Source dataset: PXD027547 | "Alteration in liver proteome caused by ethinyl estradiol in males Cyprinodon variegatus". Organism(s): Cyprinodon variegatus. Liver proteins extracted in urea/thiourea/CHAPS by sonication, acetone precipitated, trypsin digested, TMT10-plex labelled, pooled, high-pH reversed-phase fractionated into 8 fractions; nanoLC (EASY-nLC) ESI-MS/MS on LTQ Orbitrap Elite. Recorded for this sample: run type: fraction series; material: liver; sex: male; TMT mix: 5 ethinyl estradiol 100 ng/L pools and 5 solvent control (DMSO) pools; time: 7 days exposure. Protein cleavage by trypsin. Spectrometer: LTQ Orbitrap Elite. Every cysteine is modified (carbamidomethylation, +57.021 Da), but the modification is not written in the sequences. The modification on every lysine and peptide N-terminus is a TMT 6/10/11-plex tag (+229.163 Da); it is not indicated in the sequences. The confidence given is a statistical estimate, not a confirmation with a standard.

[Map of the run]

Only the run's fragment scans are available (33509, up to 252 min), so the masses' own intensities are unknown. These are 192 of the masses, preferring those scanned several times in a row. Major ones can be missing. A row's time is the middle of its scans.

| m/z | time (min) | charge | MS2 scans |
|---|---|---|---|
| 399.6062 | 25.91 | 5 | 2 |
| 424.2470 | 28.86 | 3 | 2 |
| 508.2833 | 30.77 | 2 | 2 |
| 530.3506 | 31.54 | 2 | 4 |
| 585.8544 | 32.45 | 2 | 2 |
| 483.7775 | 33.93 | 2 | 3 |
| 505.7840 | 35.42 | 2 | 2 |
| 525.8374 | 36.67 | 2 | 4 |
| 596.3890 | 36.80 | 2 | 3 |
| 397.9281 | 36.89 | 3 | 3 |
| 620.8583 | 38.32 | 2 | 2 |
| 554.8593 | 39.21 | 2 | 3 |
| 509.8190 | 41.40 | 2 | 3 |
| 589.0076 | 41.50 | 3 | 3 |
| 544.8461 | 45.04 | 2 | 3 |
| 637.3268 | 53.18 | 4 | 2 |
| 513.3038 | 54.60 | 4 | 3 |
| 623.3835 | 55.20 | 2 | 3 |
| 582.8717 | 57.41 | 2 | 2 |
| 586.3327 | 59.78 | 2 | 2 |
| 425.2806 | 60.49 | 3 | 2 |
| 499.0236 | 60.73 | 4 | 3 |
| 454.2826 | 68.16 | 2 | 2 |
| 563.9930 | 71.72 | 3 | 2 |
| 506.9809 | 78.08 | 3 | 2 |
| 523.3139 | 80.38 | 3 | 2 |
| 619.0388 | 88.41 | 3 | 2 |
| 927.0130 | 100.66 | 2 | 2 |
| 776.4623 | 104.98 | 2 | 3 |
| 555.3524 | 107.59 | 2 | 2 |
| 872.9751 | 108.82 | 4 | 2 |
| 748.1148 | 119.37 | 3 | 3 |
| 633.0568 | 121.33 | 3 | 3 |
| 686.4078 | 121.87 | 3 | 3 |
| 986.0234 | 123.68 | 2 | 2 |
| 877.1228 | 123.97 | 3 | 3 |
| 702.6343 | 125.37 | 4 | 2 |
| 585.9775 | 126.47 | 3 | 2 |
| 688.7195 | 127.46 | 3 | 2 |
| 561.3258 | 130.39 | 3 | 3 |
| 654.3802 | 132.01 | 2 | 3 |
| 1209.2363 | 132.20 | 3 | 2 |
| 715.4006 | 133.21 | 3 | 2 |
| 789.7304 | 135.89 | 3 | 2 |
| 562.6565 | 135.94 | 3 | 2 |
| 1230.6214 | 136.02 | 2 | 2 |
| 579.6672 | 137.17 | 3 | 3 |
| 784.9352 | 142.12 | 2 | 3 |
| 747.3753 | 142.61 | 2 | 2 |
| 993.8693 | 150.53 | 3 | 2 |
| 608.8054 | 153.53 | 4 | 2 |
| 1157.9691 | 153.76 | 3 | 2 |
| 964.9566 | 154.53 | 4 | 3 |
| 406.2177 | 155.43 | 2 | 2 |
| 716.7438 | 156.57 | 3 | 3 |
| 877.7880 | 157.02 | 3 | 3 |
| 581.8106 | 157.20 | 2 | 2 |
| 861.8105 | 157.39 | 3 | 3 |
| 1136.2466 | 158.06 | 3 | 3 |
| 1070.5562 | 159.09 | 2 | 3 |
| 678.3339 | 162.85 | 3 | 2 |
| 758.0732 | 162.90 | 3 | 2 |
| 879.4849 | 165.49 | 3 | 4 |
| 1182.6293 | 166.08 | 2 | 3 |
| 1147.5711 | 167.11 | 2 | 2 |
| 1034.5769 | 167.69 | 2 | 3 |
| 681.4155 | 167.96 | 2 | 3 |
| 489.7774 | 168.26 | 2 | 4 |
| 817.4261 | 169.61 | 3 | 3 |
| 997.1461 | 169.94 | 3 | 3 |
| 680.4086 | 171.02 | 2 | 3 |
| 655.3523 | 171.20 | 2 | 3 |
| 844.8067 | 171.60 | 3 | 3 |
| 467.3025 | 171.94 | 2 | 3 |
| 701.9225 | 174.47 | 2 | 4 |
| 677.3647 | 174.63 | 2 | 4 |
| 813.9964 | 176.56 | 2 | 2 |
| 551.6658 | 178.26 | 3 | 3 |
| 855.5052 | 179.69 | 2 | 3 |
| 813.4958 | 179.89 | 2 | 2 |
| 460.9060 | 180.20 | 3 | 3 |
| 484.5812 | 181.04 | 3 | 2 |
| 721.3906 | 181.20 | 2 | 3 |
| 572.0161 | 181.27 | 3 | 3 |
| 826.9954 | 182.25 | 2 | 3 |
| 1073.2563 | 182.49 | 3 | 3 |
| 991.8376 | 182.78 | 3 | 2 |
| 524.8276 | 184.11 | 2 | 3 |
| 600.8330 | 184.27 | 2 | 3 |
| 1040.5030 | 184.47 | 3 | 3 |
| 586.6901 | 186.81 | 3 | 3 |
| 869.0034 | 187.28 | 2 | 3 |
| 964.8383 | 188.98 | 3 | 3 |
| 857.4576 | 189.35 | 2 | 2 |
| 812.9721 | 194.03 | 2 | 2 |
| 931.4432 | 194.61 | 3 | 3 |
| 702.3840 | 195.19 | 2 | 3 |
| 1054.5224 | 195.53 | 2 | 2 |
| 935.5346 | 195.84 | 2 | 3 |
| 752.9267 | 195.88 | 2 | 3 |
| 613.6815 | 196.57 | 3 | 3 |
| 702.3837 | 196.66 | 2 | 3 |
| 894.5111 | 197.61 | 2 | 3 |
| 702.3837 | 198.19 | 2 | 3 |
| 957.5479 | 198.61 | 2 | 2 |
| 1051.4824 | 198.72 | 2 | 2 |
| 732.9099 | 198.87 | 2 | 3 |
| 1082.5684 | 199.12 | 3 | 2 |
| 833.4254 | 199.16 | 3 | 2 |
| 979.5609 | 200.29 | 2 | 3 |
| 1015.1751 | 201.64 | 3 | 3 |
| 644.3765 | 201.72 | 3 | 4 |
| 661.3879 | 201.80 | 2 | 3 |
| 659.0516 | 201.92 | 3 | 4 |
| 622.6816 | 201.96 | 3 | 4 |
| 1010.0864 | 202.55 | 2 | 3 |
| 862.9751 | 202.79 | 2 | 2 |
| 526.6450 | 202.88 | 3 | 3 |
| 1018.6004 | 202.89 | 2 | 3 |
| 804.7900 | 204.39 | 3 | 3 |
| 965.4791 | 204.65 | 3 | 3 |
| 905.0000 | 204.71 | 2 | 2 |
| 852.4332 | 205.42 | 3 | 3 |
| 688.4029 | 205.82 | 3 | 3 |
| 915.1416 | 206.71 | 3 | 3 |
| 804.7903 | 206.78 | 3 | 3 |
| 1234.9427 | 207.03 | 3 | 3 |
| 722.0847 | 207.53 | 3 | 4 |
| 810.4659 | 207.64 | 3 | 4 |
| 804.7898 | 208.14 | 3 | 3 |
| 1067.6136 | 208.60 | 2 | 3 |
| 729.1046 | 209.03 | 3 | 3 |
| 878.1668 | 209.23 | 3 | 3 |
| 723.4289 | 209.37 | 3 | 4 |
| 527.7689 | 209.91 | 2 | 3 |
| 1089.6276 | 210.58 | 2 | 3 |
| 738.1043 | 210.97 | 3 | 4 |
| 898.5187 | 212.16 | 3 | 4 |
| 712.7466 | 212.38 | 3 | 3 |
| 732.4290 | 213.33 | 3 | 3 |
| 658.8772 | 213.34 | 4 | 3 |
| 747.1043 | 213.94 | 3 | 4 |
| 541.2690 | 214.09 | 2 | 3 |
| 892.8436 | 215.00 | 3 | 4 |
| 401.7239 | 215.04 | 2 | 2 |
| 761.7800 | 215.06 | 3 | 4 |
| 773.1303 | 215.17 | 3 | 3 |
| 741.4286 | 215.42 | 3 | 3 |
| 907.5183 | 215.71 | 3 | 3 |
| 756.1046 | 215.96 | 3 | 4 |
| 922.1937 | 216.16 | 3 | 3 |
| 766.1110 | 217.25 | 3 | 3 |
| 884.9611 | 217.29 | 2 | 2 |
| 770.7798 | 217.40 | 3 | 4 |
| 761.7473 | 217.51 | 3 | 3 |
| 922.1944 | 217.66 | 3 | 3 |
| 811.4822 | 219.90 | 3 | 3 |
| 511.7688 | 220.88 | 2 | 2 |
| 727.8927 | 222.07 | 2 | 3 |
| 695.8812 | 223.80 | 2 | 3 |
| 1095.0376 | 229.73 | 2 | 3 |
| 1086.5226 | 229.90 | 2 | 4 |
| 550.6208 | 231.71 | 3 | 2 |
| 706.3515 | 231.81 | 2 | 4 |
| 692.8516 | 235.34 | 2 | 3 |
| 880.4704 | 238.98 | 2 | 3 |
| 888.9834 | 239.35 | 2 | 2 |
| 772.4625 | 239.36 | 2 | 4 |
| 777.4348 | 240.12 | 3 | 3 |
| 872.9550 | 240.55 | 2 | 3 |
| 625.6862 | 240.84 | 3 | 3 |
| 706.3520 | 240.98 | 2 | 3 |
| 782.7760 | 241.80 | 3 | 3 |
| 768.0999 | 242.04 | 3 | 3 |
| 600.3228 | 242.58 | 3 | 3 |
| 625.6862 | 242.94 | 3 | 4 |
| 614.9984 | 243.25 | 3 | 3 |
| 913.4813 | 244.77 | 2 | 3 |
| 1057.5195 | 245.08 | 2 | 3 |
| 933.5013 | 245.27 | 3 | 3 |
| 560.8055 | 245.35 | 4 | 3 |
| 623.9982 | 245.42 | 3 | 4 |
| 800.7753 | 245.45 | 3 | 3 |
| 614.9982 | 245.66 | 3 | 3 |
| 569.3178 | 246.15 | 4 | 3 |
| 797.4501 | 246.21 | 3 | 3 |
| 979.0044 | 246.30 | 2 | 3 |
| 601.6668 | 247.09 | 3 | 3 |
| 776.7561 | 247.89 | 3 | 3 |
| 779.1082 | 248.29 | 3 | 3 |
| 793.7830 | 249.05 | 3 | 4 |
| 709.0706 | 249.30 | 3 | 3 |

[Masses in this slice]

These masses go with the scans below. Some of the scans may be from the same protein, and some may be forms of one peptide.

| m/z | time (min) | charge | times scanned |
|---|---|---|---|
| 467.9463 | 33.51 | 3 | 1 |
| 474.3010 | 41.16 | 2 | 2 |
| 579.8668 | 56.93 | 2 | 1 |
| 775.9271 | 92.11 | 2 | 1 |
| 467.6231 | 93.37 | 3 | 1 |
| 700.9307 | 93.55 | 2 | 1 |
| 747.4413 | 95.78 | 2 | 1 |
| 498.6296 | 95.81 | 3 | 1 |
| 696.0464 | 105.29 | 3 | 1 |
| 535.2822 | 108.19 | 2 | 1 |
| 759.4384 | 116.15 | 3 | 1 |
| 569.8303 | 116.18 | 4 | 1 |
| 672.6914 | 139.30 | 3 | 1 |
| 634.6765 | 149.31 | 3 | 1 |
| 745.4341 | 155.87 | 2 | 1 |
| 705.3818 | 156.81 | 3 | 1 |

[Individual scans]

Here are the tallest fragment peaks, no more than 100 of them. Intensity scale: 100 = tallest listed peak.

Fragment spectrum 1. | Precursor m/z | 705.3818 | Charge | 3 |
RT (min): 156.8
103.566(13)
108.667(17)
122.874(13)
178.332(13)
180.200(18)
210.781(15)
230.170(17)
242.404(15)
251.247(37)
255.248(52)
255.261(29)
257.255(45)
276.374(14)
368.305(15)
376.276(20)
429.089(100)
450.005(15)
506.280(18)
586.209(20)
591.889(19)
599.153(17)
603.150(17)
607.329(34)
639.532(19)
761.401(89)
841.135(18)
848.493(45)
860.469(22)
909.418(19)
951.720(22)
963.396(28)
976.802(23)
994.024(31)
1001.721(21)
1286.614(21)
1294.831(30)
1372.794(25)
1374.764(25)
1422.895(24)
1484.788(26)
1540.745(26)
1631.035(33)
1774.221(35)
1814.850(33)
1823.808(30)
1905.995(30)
Fragment annotation: 230.170 cleaved tag | 376.276 y1 | 506.280 b2 | 607.329 b3 | 761.401 b5 | 848.493 y5 | 860.469 b6
Potential peptides:
- FETPGVMQFTLEEK (likely, 80%)
Source protein: 2-oxoglutarate dehydrogenase complex component E1 (A0A3Q2CMN0), if the peptide is right

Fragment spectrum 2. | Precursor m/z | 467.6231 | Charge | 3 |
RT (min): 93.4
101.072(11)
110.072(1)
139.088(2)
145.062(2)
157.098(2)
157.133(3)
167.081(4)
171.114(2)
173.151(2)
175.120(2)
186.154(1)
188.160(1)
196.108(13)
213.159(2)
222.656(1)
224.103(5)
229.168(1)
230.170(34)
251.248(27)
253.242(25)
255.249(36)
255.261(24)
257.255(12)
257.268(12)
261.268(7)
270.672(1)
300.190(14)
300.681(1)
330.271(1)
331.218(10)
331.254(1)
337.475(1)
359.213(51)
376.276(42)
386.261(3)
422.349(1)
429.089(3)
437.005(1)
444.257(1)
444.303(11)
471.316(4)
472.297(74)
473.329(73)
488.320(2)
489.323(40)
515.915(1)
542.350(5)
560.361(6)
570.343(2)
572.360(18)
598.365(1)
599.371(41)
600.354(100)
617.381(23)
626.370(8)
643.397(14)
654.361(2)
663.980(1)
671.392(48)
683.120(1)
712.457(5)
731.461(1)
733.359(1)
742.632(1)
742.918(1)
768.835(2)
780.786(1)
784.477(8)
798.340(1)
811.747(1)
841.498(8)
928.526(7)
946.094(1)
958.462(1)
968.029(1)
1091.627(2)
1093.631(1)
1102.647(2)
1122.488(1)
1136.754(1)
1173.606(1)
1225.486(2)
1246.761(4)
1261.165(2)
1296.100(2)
Fragment annotation: 101.072 imm. Q | 145.062 int GS | 171.114 int LG | 230.170 cleaved tag | 300.190 y4-H2O^2 | 300.681 y4-NH3^2 | 331.218 a1 | 359.213 b1 | 376.276 y1 | 444.303 a2 | 472.297 b2 | 473.329 y2 | 542.350 y3-H2O | 560.361 y3 | 572.360 a3 | 599.371 y4-H2O | 600.354 b3 | 617.381 y4 | 643.397 a4 | 654.361 b4-NH3 | 671.392 b4 | 712.457 y5-H2O | 784.477 b5 | 841.498 b6 | 928.526 b7
Potential peptides:
- ELQALGSPK (near certain, 99%)
Source protein: Isochorismatase domain containing 2 (A0A3Q2FC95)

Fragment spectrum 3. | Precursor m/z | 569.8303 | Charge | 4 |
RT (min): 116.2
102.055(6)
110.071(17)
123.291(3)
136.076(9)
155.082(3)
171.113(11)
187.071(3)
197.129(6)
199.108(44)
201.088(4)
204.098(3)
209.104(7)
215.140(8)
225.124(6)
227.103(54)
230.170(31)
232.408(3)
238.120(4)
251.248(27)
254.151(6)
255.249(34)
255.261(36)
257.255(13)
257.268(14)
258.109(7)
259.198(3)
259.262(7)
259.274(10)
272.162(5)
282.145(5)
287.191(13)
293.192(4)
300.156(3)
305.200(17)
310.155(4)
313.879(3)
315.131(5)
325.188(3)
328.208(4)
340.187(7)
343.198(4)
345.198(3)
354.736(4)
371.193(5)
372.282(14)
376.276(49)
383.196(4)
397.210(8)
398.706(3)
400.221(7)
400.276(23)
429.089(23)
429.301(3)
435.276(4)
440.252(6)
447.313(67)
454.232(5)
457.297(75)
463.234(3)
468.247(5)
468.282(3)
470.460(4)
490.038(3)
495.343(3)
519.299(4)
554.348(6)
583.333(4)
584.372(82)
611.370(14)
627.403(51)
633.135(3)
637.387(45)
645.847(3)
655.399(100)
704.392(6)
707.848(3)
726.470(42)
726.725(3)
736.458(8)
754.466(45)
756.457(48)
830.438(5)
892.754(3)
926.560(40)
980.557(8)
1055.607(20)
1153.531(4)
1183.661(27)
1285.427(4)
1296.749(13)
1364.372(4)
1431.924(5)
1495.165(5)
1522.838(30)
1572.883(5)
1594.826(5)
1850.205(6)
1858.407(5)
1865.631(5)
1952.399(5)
Fragment annotation: 102.055 imm. E | 110.071 imm. H | 155.082 int GP | 171.113 int LG | 187.071 int EG | 197.129 int VP | 199.108 int PT | 201.088 int AE | 209.104 int AH | 215.140 int LT | 227.103 int PE | 230.170 cleaved tag | 254.151 int GLT-H2O | 258.109 int GAE | 259.198 a1 | 272.162 int GLT | 282.145 int ELG-H2O | 287.191 b1 | 300.156 int ELG | 315.131 int GAEG | 328.208 y4^2 | 340.187 int PEL | 343.198 int GLTA | 371.193 int ELGA | 372.282 a2 | 376.276 y1 | 397.210 int PELG | 400.276 b2 | 429.301 a3 | 435.276 y6^2 | 447.313 y2 | 457.297 b3 | 468.247 int PELGA | 519.299 y8-H2O^2 | 554.348 b4 | 583.333 y10-H2O^2 | 584.372 y3 | 627.403 a5 | 637.387 b5-H2O | 655.399 b5 | 704.392 y12-H2O^2 | 726.470 a6 | 736.458 b6-H2O | 754.466 b6 | 756.457 y5 | 926.560 y7 | 980.557 b8 | 1055.607 y8 | 1183.661 y10 | 1296.749 y11 | 1522.838 y13
Potential peptides:
- GLGPTVPELGAEGLTAHAK (near certain, 99%)
Source protein: Isochorismatase domain containing 2 (A0A3Q2FC95)

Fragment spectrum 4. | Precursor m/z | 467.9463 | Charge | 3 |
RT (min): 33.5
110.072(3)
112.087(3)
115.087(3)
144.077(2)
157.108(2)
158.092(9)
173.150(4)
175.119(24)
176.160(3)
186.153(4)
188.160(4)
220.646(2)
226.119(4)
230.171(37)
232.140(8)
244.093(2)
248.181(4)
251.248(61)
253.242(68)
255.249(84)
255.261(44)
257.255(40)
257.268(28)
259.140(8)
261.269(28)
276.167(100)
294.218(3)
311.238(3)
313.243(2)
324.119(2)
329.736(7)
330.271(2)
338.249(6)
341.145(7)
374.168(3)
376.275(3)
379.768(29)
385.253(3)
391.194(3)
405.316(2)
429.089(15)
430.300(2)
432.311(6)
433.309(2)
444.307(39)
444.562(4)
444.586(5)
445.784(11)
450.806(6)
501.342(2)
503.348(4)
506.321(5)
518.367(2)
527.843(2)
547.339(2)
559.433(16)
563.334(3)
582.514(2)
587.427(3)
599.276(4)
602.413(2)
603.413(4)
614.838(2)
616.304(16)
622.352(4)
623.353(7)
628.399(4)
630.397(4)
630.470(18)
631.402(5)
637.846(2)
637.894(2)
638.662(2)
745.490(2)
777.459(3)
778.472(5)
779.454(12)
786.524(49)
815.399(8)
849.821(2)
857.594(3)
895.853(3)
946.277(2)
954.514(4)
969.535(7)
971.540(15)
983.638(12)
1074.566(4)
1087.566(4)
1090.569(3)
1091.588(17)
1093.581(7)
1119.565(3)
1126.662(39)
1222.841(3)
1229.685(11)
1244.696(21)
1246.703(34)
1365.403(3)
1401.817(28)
Fragment annotation: 112.087 imm. R-NH3 | 157.108 y1-H2O | 158.092 y1-NH3 | 175.119 y1 | 230.171 cleaved tag | 259.140 y2-NH3 | 276.167 y2 | 294.218 b1^2 | 329.736 b2^2 | 341.145 int PQD | 374.168 y3-NH3 | 385.253 b3-NH3^2 | 391.194 y3 | 506.321 b5^2 | 559.433 a1 | 587.427 b1 | 599.276 y5-NH3 | 616.304 y5 | 630.470 a2 | 786.524 b3 | 815.399 y7 | 1126.662 b6 | 1401.817 precursor
Potential peptides:
- KAQPQDTR (near certain, 99%)
Source protein: Splicing factor 3b, subunit 2 (A0A3Q2DP68)

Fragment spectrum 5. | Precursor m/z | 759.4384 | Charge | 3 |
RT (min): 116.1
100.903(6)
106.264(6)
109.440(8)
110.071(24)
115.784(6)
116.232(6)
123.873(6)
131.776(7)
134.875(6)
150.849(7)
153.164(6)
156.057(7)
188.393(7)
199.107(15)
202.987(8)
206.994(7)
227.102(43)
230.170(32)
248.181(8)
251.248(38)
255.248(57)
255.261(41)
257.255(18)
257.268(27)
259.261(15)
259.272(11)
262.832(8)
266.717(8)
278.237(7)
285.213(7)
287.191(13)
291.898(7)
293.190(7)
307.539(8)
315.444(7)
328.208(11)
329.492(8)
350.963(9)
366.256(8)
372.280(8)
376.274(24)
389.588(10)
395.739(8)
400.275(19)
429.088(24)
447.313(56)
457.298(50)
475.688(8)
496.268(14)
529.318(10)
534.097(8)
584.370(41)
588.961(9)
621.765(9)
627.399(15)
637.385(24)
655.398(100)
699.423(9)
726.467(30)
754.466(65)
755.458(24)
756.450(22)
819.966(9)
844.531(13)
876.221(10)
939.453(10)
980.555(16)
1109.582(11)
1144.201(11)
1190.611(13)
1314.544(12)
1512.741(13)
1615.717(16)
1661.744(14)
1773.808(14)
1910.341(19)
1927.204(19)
The same neutral mass as scan 3, at another charge and at about the same time. The peaks in common include scan 3's b5, b6, b8, y1, y2, y3, y4^2 and y5.
Fragment annotation: 110.071 imm. H | 230.170 cleaved tag | 287.191 b1 | 328.208 y4^2 | 372.280 a2 | 376.274 y1 | 400.275 b2 | 447.313 y2 | 457.298 b3 | 584.370 y3 | 627.399 a5 | 637.385 b5-H2O | 655.398 b5 | 726.467 a6 | 754.466 b6 | 756.450 y5 | 980.555 b8
Potential peptides:
- GLGPTVPELGAEGLTAHAK (near certain, 99%)
Source protein: Isochorismatase domain containing 2 (A0A3Q2FC95)

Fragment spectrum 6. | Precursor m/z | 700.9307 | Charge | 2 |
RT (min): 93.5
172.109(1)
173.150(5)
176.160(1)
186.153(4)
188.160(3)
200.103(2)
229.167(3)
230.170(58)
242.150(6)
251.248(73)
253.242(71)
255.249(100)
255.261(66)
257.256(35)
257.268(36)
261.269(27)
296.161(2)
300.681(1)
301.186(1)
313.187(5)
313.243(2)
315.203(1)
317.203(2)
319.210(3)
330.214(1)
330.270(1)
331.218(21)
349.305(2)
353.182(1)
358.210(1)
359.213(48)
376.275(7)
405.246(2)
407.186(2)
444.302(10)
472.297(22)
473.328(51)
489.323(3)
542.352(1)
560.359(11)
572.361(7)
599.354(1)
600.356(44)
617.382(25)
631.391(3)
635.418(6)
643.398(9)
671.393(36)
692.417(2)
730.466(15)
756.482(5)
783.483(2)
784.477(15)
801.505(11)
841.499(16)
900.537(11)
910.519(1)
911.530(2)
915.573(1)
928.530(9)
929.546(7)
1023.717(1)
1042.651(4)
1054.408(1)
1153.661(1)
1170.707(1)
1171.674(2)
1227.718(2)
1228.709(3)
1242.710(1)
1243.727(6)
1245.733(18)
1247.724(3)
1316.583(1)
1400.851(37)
Same neutral mass as scan 2, at another charge and at about the same time. Recurring here: that scan's b4, b5, b6, b7, y1, y2, y3 and y4.
Fragment annotation: 230.170 cleaved tag | 242.150 int ALG | 300.681 y4-NH3^2 | 313.187 int LQA | 331.218 a1 | 359.213 b1 | 376.275 y1 | 444.302 a2 | 472.297 b2 | 473.328 y2 | 542.352 y3-H2O | 560.359 y3 | 572.361 a3 | 600.356 b3 | 617.382 y4 | 643.398 a4 | 671.393 b4 | 692.417 precursor-NH3^2 | 730.466 y5 | 756.482 a5 | 784.477 b5 | 801.505 y6 | 841.499 b6 | 900.537 a7 | 910.519 b7-H2O | 928.530 b7 | 1042.651 y8 | 1400.851 precursor
Potential peptides:
- ELQALGSPK (near certain, 99%)
Source protein: Isochorismatase domain containing 2 (A0A3Q2FC95)

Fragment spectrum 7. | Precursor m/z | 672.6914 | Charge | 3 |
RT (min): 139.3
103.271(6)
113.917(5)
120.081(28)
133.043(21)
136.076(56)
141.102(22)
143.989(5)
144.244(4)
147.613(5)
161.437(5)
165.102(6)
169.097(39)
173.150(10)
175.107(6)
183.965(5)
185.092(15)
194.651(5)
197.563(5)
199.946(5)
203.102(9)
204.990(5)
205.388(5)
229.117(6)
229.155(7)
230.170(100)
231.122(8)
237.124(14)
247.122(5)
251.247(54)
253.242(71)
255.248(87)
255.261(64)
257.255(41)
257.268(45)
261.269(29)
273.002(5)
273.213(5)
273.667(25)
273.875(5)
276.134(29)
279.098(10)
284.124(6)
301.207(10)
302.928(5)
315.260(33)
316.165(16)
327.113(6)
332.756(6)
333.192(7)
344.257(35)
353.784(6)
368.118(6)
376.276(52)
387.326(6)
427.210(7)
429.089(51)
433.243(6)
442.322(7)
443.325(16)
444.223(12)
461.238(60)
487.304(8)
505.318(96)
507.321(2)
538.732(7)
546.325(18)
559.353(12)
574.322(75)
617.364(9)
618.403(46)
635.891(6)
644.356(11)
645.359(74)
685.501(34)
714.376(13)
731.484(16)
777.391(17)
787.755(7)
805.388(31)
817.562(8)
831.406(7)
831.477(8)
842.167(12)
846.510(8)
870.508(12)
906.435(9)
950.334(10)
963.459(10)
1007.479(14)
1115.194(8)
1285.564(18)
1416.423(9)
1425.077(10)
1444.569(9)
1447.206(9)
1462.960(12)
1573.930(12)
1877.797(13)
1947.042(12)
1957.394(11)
Fragment annotation: 133.043 imm. C(cam) | 136.076 imm. Y | 230.170 cleaved tag | 273.213 a1 | 301.207 b1 | 376.276 y1 | 433.243 a2 | 461.238 b2 | 487.304 y2-H2O | 505.318 y2 | 546.325 a3 | 574.322 b3 | 617.364 a4 | 618.403 y3 | 645.359 b4 | 731.484 y4 | 777.391 a5 | 805.388 b5 | 846.510 y5 | 906.435 b6 | 1007.479 b7 | 1285.564 b9
Potential peptides:
- ACIACTTYDLLEK (near certain, 99%)
Source protein: Isochorismatase domain containing 2 (A0A3Q2FC95)

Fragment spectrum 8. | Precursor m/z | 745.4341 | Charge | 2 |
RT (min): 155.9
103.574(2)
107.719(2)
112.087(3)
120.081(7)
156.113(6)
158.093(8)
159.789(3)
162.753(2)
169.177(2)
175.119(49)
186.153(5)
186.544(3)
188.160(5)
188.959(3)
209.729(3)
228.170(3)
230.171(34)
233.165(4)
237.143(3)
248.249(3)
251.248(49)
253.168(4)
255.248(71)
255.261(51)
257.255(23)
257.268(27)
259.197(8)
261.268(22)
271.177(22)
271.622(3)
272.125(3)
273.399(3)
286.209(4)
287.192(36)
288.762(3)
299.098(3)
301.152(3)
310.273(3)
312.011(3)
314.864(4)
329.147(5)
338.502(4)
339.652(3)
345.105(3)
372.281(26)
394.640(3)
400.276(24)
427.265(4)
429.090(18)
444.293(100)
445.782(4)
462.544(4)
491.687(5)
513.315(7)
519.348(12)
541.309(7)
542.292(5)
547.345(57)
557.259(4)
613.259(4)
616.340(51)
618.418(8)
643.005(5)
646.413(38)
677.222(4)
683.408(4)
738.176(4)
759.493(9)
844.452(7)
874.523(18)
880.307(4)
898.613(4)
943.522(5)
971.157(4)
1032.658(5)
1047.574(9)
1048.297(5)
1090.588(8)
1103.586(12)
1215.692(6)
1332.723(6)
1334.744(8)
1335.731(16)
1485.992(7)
Fragment annotation: 112.087 imm. R-NH3 | 120.081 imm. F | 158.093 y1-NH3 | 175.119 y1 | 230.171 cleaved tag | 259.197 a1 | 271.177 y2-NH3 | 272.125 int N[Deamidated]GV | 287.192 b1 | 329.147 int GN[Deamidated]GV | 345.105 int DGN[Deamidated]G | 372.281 a2 | 400.276 b2 | 427.265 y4-NH3 | 444.293 y4 | 519.348 a3 | 542.292 y5-NH3 | 547.345 b3 | 616.340 y6 | 618.418 a4 | 646.413 b4 | 759.493 b5 | 844.452 y8 | 874.523 b6 | 943.522 y9 | 1090.588 y10 | 1103.586 b9
Potential peptides:
- GLFVIDGN[Deamidated]GVLR (near certain, 99%)
Source protein: Peroxiredoxin-1 (A0A3Q2E1H5)

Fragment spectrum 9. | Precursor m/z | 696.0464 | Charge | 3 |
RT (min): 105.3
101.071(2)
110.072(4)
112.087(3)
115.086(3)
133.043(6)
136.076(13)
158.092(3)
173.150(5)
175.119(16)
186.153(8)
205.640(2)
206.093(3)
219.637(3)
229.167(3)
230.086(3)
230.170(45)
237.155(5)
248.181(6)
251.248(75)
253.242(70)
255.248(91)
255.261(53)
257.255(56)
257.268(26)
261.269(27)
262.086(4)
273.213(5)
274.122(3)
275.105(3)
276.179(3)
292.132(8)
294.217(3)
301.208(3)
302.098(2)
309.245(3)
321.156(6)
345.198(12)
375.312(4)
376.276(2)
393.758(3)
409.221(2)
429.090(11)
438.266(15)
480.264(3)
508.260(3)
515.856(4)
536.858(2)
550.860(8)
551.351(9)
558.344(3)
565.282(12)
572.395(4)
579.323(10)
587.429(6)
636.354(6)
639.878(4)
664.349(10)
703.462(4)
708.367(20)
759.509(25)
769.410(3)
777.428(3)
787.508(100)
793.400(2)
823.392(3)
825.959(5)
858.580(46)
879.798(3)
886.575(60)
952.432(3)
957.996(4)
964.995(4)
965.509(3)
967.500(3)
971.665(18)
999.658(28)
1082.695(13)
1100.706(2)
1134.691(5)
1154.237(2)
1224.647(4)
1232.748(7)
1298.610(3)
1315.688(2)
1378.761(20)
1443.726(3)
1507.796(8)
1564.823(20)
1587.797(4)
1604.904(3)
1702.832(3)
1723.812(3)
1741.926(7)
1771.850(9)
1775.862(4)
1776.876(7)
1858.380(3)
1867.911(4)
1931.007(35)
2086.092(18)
Fragment annotation: 112.087 imm. R-NH3 | 136.076 imm. Y | 158.092 y1-NH3 | 175.119 y1 | 230.170 cleaved tag | 321.156 y2-NH3 | 345.198 b1 | 409.221 y3 | 480.264 a2 | 508.260 b2 | 565.282 b3 | 579.323 y5 | 636.354 a4 | 664.349 b4 | 708.367 y6 | 777.428 b5 | 823.392 y7 | 952.432 y8 | 1134.691 b6 | 1378.761 b8 | 1507.796 b9 | 1564.823 b10 | 1741.926 y13
Potential peptides:
- DYGVLKEDEGIAYR (very likely, 90%)
Source protein: Peroxiredoxin-1 (A0A3Q2E1H5)

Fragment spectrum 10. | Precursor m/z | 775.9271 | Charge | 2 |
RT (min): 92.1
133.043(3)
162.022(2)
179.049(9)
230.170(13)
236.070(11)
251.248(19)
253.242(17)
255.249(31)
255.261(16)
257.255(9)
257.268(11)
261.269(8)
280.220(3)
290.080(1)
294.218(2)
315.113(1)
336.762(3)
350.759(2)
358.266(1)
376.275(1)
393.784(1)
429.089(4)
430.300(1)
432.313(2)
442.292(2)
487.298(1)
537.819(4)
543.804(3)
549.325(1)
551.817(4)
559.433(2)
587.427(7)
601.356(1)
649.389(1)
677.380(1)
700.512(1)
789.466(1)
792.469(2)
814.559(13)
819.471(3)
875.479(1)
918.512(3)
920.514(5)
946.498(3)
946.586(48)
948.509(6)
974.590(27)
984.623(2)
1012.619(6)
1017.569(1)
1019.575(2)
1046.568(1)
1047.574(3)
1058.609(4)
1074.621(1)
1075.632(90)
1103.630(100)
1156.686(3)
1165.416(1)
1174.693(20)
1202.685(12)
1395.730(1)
Fragment annotation: 133.043 imm. C(cam) | 179.049 y1 | 230.170 cleaved tag | 236.070 y2 | 543.804 b5-NH3^2 | 559.433 a1 | 587.427 b1 | 649.389 b7-H2O^2 | 700.512 b2 | 814.559 b3 | 946.586 a4 | 974.590 b4 | 1075.632 a5 | 1103.630 b5
Potential peptides:
- KINCEVIGC (near certain, 99%)
Source protein: Peroxiredoxin-1 (A0A3Q2E1H5)

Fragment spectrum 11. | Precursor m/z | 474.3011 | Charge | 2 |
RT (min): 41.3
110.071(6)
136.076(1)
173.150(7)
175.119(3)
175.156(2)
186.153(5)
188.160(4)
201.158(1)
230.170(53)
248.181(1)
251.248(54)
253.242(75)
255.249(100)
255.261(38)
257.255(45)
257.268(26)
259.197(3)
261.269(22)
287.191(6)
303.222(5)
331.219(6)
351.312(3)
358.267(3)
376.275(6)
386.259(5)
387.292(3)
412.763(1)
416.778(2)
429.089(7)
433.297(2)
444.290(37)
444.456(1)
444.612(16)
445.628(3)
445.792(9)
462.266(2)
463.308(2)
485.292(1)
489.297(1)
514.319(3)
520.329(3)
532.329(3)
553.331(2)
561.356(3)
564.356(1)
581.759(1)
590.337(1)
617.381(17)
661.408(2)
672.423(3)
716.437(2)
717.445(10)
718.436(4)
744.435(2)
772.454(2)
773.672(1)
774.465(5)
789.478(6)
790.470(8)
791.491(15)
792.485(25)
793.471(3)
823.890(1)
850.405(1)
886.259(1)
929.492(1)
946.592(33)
Fragment annotation: none made
Potential peptides: unidentified

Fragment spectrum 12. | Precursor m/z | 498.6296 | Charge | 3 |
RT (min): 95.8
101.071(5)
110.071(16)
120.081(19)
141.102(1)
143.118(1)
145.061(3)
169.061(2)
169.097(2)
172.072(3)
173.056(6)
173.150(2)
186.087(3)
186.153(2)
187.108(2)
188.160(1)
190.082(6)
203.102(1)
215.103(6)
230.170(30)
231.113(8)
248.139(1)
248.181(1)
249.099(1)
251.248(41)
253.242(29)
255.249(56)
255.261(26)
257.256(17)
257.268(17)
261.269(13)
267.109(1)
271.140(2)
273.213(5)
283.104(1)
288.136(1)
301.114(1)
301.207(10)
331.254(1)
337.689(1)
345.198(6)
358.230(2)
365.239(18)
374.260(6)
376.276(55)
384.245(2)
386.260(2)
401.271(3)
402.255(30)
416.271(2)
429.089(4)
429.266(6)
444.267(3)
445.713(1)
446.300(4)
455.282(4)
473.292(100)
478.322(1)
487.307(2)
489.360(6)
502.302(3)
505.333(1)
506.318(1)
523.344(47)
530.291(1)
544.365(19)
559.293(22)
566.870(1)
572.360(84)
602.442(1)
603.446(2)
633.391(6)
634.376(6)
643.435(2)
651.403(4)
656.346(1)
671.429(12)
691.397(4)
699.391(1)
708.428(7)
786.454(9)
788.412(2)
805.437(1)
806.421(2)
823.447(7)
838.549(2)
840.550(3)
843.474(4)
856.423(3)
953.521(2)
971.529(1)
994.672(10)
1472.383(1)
Fragment annotation: 101.071 imm. Q | 120.081 imm. F | 145.061 int DG-CO | 173.056 int DG | 186.087 int GQ | 187.108 int VD-CO | 215.103 int VD | 230.170 cleaved tag | 273.213 a1 | 301.114 int DGQ | 301.207 b1 | 374.260 a2 | 376.276 y1 | 384.245 b2-H2O | 402.255 b2 | 455.282 b3-H2O | 473.292 b3 | 505.333 y2-H2O | 506.318 y2-NH3 | 523.344 y2 | 544.365 a4 | 572.360 b4 | 633.391 y3-H2O | 634.376 y3-NH3 | 643.435 a5 | 651.403 y3 | 671.429 b5 | 691.397 y4-NH3 | 708.428 y4 | 786.454 b6 | 805.437 y5-H2O | 806.421 y5-NH3 | 823.447 y5 | 843.474 b7 | 953.521 b8-H2O | 971.529 b8
Potential peptides:
- ATAVVDGQFK (near certain, 99%)
Source protein: Peroxiredoxin-1 (A0A3Q2E1H5)

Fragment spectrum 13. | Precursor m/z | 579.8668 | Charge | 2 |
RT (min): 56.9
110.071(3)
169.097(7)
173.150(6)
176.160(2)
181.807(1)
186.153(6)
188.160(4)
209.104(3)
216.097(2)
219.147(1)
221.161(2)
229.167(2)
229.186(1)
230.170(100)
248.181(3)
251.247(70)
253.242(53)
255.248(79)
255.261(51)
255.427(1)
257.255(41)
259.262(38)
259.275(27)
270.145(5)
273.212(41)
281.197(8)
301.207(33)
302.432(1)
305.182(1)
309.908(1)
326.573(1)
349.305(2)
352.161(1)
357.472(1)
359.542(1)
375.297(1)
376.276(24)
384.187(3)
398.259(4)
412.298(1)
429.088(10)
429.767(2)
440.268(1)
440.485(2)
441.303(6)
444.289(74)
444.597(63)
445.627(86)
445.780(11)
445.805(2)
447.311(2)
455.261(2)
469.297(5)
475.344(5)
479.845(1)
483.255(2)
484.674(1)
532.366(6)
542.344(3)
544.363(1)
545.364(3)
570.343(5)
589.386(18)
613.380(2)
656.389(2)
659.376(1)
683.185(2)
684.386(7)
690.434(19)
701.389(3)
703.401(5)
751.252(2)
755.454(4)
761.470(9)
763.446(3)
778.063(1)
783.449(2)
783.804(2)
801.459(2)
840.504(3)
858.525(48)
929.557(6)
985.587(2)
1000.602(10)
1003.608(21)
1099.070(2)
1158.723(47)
Fragment annotation: 216.097 int TGG | 230.170 cleaved tag | 270.145 int PAT | 273.212 a1 | 301.207 b1 | 376.276 y1 | 384.187 int PATGG | 398.259 b2 | 429.767 y7^2 | 441.303 a3 | 469.297 b3 | 475.344 y2 | 483.255 int PATGGV | 532.366 y3 | 570.343 b4 | 589.386 y4 | 656.389 a6 | 684.386 b6 | 690.434 y5 | 761.470 y6 | 783.449 b7 | 858.525 y7 | 1158.723 precursor
Potential peptides:
- APATGGVK (near certain, 99%)
Source protein: Core Histone H2A/H2B/H3 domain-containing protein (A0A3Q2DFY3)

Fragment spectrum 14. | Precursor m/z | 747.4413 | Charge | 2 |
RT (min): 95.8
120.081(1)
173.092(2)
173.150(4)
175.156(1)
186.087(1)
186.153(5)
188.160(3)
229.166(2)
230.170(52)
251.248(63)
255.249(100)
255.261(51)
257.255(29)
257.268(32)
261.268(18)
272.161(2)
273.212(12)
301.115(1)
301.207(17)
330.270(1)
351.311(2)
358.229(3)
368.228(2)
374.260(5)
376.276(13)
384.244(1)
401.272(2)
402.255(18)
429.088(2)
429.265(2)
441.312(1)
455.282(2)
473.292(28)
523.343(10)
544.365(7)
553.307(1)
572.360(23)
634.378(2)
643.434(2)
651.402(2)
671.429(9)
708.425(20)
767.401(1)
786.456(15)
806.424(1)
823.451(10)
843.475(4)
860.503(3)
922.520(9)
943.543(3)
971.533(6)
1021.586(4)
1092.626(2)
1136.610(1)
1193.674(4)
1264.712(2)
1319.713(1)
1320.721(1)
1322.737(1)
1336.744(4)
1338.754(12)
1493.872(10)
The same neutral mass as scan 12, in a different charge state and at about the same time. Recurring here: that scan's b6, b7, b8, y1, y2, y3, y4 and y5.
Fragment annotation: 120.081 imm. F | 230.170 cleaved tag | 272.161 int TAV | 273.212 a1 | 301.115 int DGQ | 301.207 b1 | 374.260 a2 | 376.276 y1 | 384.244 b2-H2O | 402.255 b2 | 455.282 b3-H2O | 473.292 b3 | 523.343 y2 | 544.365 a4 | 572.360 b4 | 634.378 y3-NH3 | 643.434 a5 | 651.402 y3 | 671.429 b5 | 708.425 y4 | 786.456 b6 | 806.424 y5-NH3 | 823.451 y5 | 843.475 b7 | 922.520 y6 | 943.543 a8 | 971.533 b8 | 1021.586 y7 | 1092.626 y8 | 1193.674 y9 | 1493.872 precursor
Potential peptides:
- ATAVVDGQFK (near certain, 99%)
Source protein: Peroxiredoxin-1 (A0A3Q2E1H5)

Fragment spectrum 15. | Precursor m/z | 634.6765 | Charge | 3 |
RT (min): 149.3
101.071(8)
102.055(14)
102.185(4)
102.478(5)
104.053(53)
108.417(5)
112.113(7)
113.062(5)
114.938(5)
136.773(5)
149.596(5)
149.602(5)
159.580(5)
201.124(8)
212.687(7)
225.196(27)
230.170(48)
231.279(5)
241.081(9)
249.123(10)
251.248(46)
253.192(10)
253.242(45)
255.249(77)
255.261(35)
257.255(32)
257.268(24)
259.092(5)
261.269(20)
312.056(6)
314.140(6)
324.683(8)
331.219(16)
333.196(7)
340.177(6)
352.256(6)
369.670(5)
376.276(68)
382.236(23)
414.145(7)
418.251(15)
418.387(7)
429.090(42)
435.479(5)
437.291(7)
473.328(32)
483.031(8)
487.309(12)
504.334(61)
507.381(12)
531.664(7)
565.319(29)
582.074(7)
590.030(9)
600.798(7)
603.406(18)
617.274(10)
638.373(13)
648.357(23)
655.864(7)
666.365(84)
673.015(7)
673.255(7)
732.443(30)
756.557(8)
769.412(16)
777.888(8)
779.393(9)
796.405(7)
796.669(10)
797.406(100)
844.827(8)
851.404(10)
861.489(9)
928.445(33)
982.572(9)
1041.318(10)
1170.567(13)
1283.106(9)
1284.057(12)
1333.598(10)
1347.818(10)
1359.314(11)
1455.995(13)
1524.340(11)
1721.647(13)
Fragment annotation: 101.071 imm. Q | 102.055 imm. E | 104.053 imm. M | 230.170 cleaved tag | 331.219 b1 | 376.276 y1 | 418.251 b2 | 487.309 y2-NH3 | 504.334 y2 | 565.319 b3 | 603.406 y3 | 638.373 a4 | 648.357 b4-H2O | 666.365 b4 | 732.443 y4 | 769.412 a5 | 777.888 y11-NH3^2 | 779.393 b5-H2O | 797.406 b5 | 861.489 y5 | 928.445 b6 | 1170.567 b8
Potential peptides:
- TSFTMMIEEVQK (near certain, 99%)
Source protein: Isochorismatase domain containing 2 (A0A3Q2FC95)

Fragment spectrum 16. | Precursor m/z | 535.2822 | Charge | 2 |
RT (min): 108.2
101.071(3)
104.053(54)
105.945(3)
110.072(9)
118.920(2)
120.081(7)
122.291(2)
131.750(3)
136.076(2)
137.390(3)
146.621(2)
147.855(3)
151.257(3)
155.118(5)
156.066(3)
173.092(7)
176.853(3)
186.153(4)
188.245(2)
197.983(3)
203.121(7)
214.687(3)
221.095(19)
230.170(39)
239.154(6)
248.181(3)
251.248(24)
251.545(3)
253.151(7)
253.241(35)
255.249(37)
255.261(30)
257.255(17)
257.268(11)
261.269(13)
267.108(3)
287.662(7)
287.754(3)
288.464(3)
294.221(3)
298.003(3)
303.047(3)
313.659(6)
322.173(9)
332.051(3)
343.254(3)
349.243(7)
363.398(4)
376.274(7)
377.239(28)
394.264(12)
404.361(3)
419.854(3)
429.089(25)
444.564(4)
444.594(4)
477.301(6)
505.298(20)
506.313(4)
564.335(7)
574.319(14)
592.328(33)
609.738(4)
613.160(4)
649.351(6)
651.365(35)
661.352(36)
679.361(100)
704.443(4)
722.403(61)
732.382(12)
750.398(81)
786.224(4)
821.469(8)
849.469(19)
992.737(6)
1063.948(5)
Fragment annotation: 101.071 imm. Q | 104.053 imm. M | 120.081 imm. F | 221.095 y2 | 230.170 cleaved tag | 349.243 a1 | 377.239 b1 | 477.301 a2 | 505.298 b2 | 564.335 a3 | 574.319 b3-H2O | 592.328 b3 | 651.365 a4 | 661.352 b4-H2O | 679.361 b4 | 722.403 a5 | 732.382 b5-H2O | 750.398 b5 | 821.469 a6 | 849.469 b6
Potential peptides:
- FQSSAVMA (near certain, 98%)
Source protein: Core Histone H2A/H2B/H3 domain-containing protein (A0A3Q2DFY3)

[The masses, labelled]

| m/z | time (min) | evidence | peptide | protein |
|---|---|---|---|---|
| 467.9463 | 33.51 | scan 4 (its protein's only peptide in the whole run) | KAQPQDTR | Splicing factor 3b, subunit 2 (A0A3Q2DP68) (rests on one peptide) |
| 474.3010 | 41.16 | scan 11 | no label | - |
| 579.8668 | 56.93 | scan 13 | APATGGVK | Core Histone H2A/H2B/H3 domain-containing protein (A0A3Q2DFY3) |
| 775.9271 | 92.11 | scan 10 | KINCEVIGC | Peroxiredoxin-1 (A0A3Q2E1H5) |
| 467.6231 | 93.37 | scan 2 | ELQALGSPK | Isochorismatase domain containing 2 (A0A3Q2FC95) |
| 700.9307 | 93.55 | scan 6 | ELQALGSPK | Isochorismatase domain containing 2 (A0A3Q2FC95) |
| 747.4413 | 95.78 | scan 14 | ATAVVDGQFK | Peroxiredoxin-1 (A0A3Q2E1H5) |
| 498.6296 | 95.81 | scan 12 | ATAVVDGQFK | Peroxiredoxin-1 (A0A3Q2E1H5) |
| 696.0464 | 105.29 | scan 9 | DYGVLKEDEGIAYR | Peroxiredoxin-1 (A0A3Q2E1H5) |
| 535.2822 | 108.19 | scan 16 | FQSSAVMA | Core Histone H2A/H2B/H3 domain-containing protein (A0A3Q2DFY3) |
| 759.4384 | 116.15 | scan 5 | GLGPTVPELGAEGLTAHAK | Isochorismatase domain containing 2 (A0A3Q2FC95) |
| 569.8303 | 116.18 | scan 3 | GLGPTVPELGAEGLTAHAK | Isochorismatase domain containing 2 (A0A3Q2FC95) |
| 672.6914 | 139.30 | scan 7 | ACIACTTYDLLEK | Isochorismatase domain containing 2 (A0A3Q2FC95) |
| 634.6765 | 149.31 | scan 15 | TSFTMMIEEVQK | Isochorismatase domain containing 2 (A0A3Q2FC95) |
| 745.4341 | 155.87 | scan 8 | GLFVIDGN[Deamidated]GVLR | Peroxiredoxin-1 (A0A3Q2E1H5) |
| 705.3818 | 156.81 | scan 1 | FETPGVMQFTLEEK (uncertain) | 2-oxoglutarate dehydrogenase complex component E1 (A0A3Q2CMN0), if the peptide is right |

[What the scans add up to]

- Scans 2, 3, 5, 6, 7 and 15: 4 peptides of Isochorismatase domain containing 2 (A0A3Q2FC95). These scans cover residues 42-81 and 92-104 of its 179 residues.
- Scans 8, 9, 10, 12 and 14: 4 peptides of Peroxiredoxin-1 (A0A3Q2E1H5). These scans cover residues 17-26, 67-75 and 114-139 of its 197 residues.
- Scans 13 and 16: 2 peptides of Core Histone H2A/H2B/H3 domain-containing protein (A0A3Q2DFY3). These scans cover residues 66-73 and 121-128 of its 172 residues.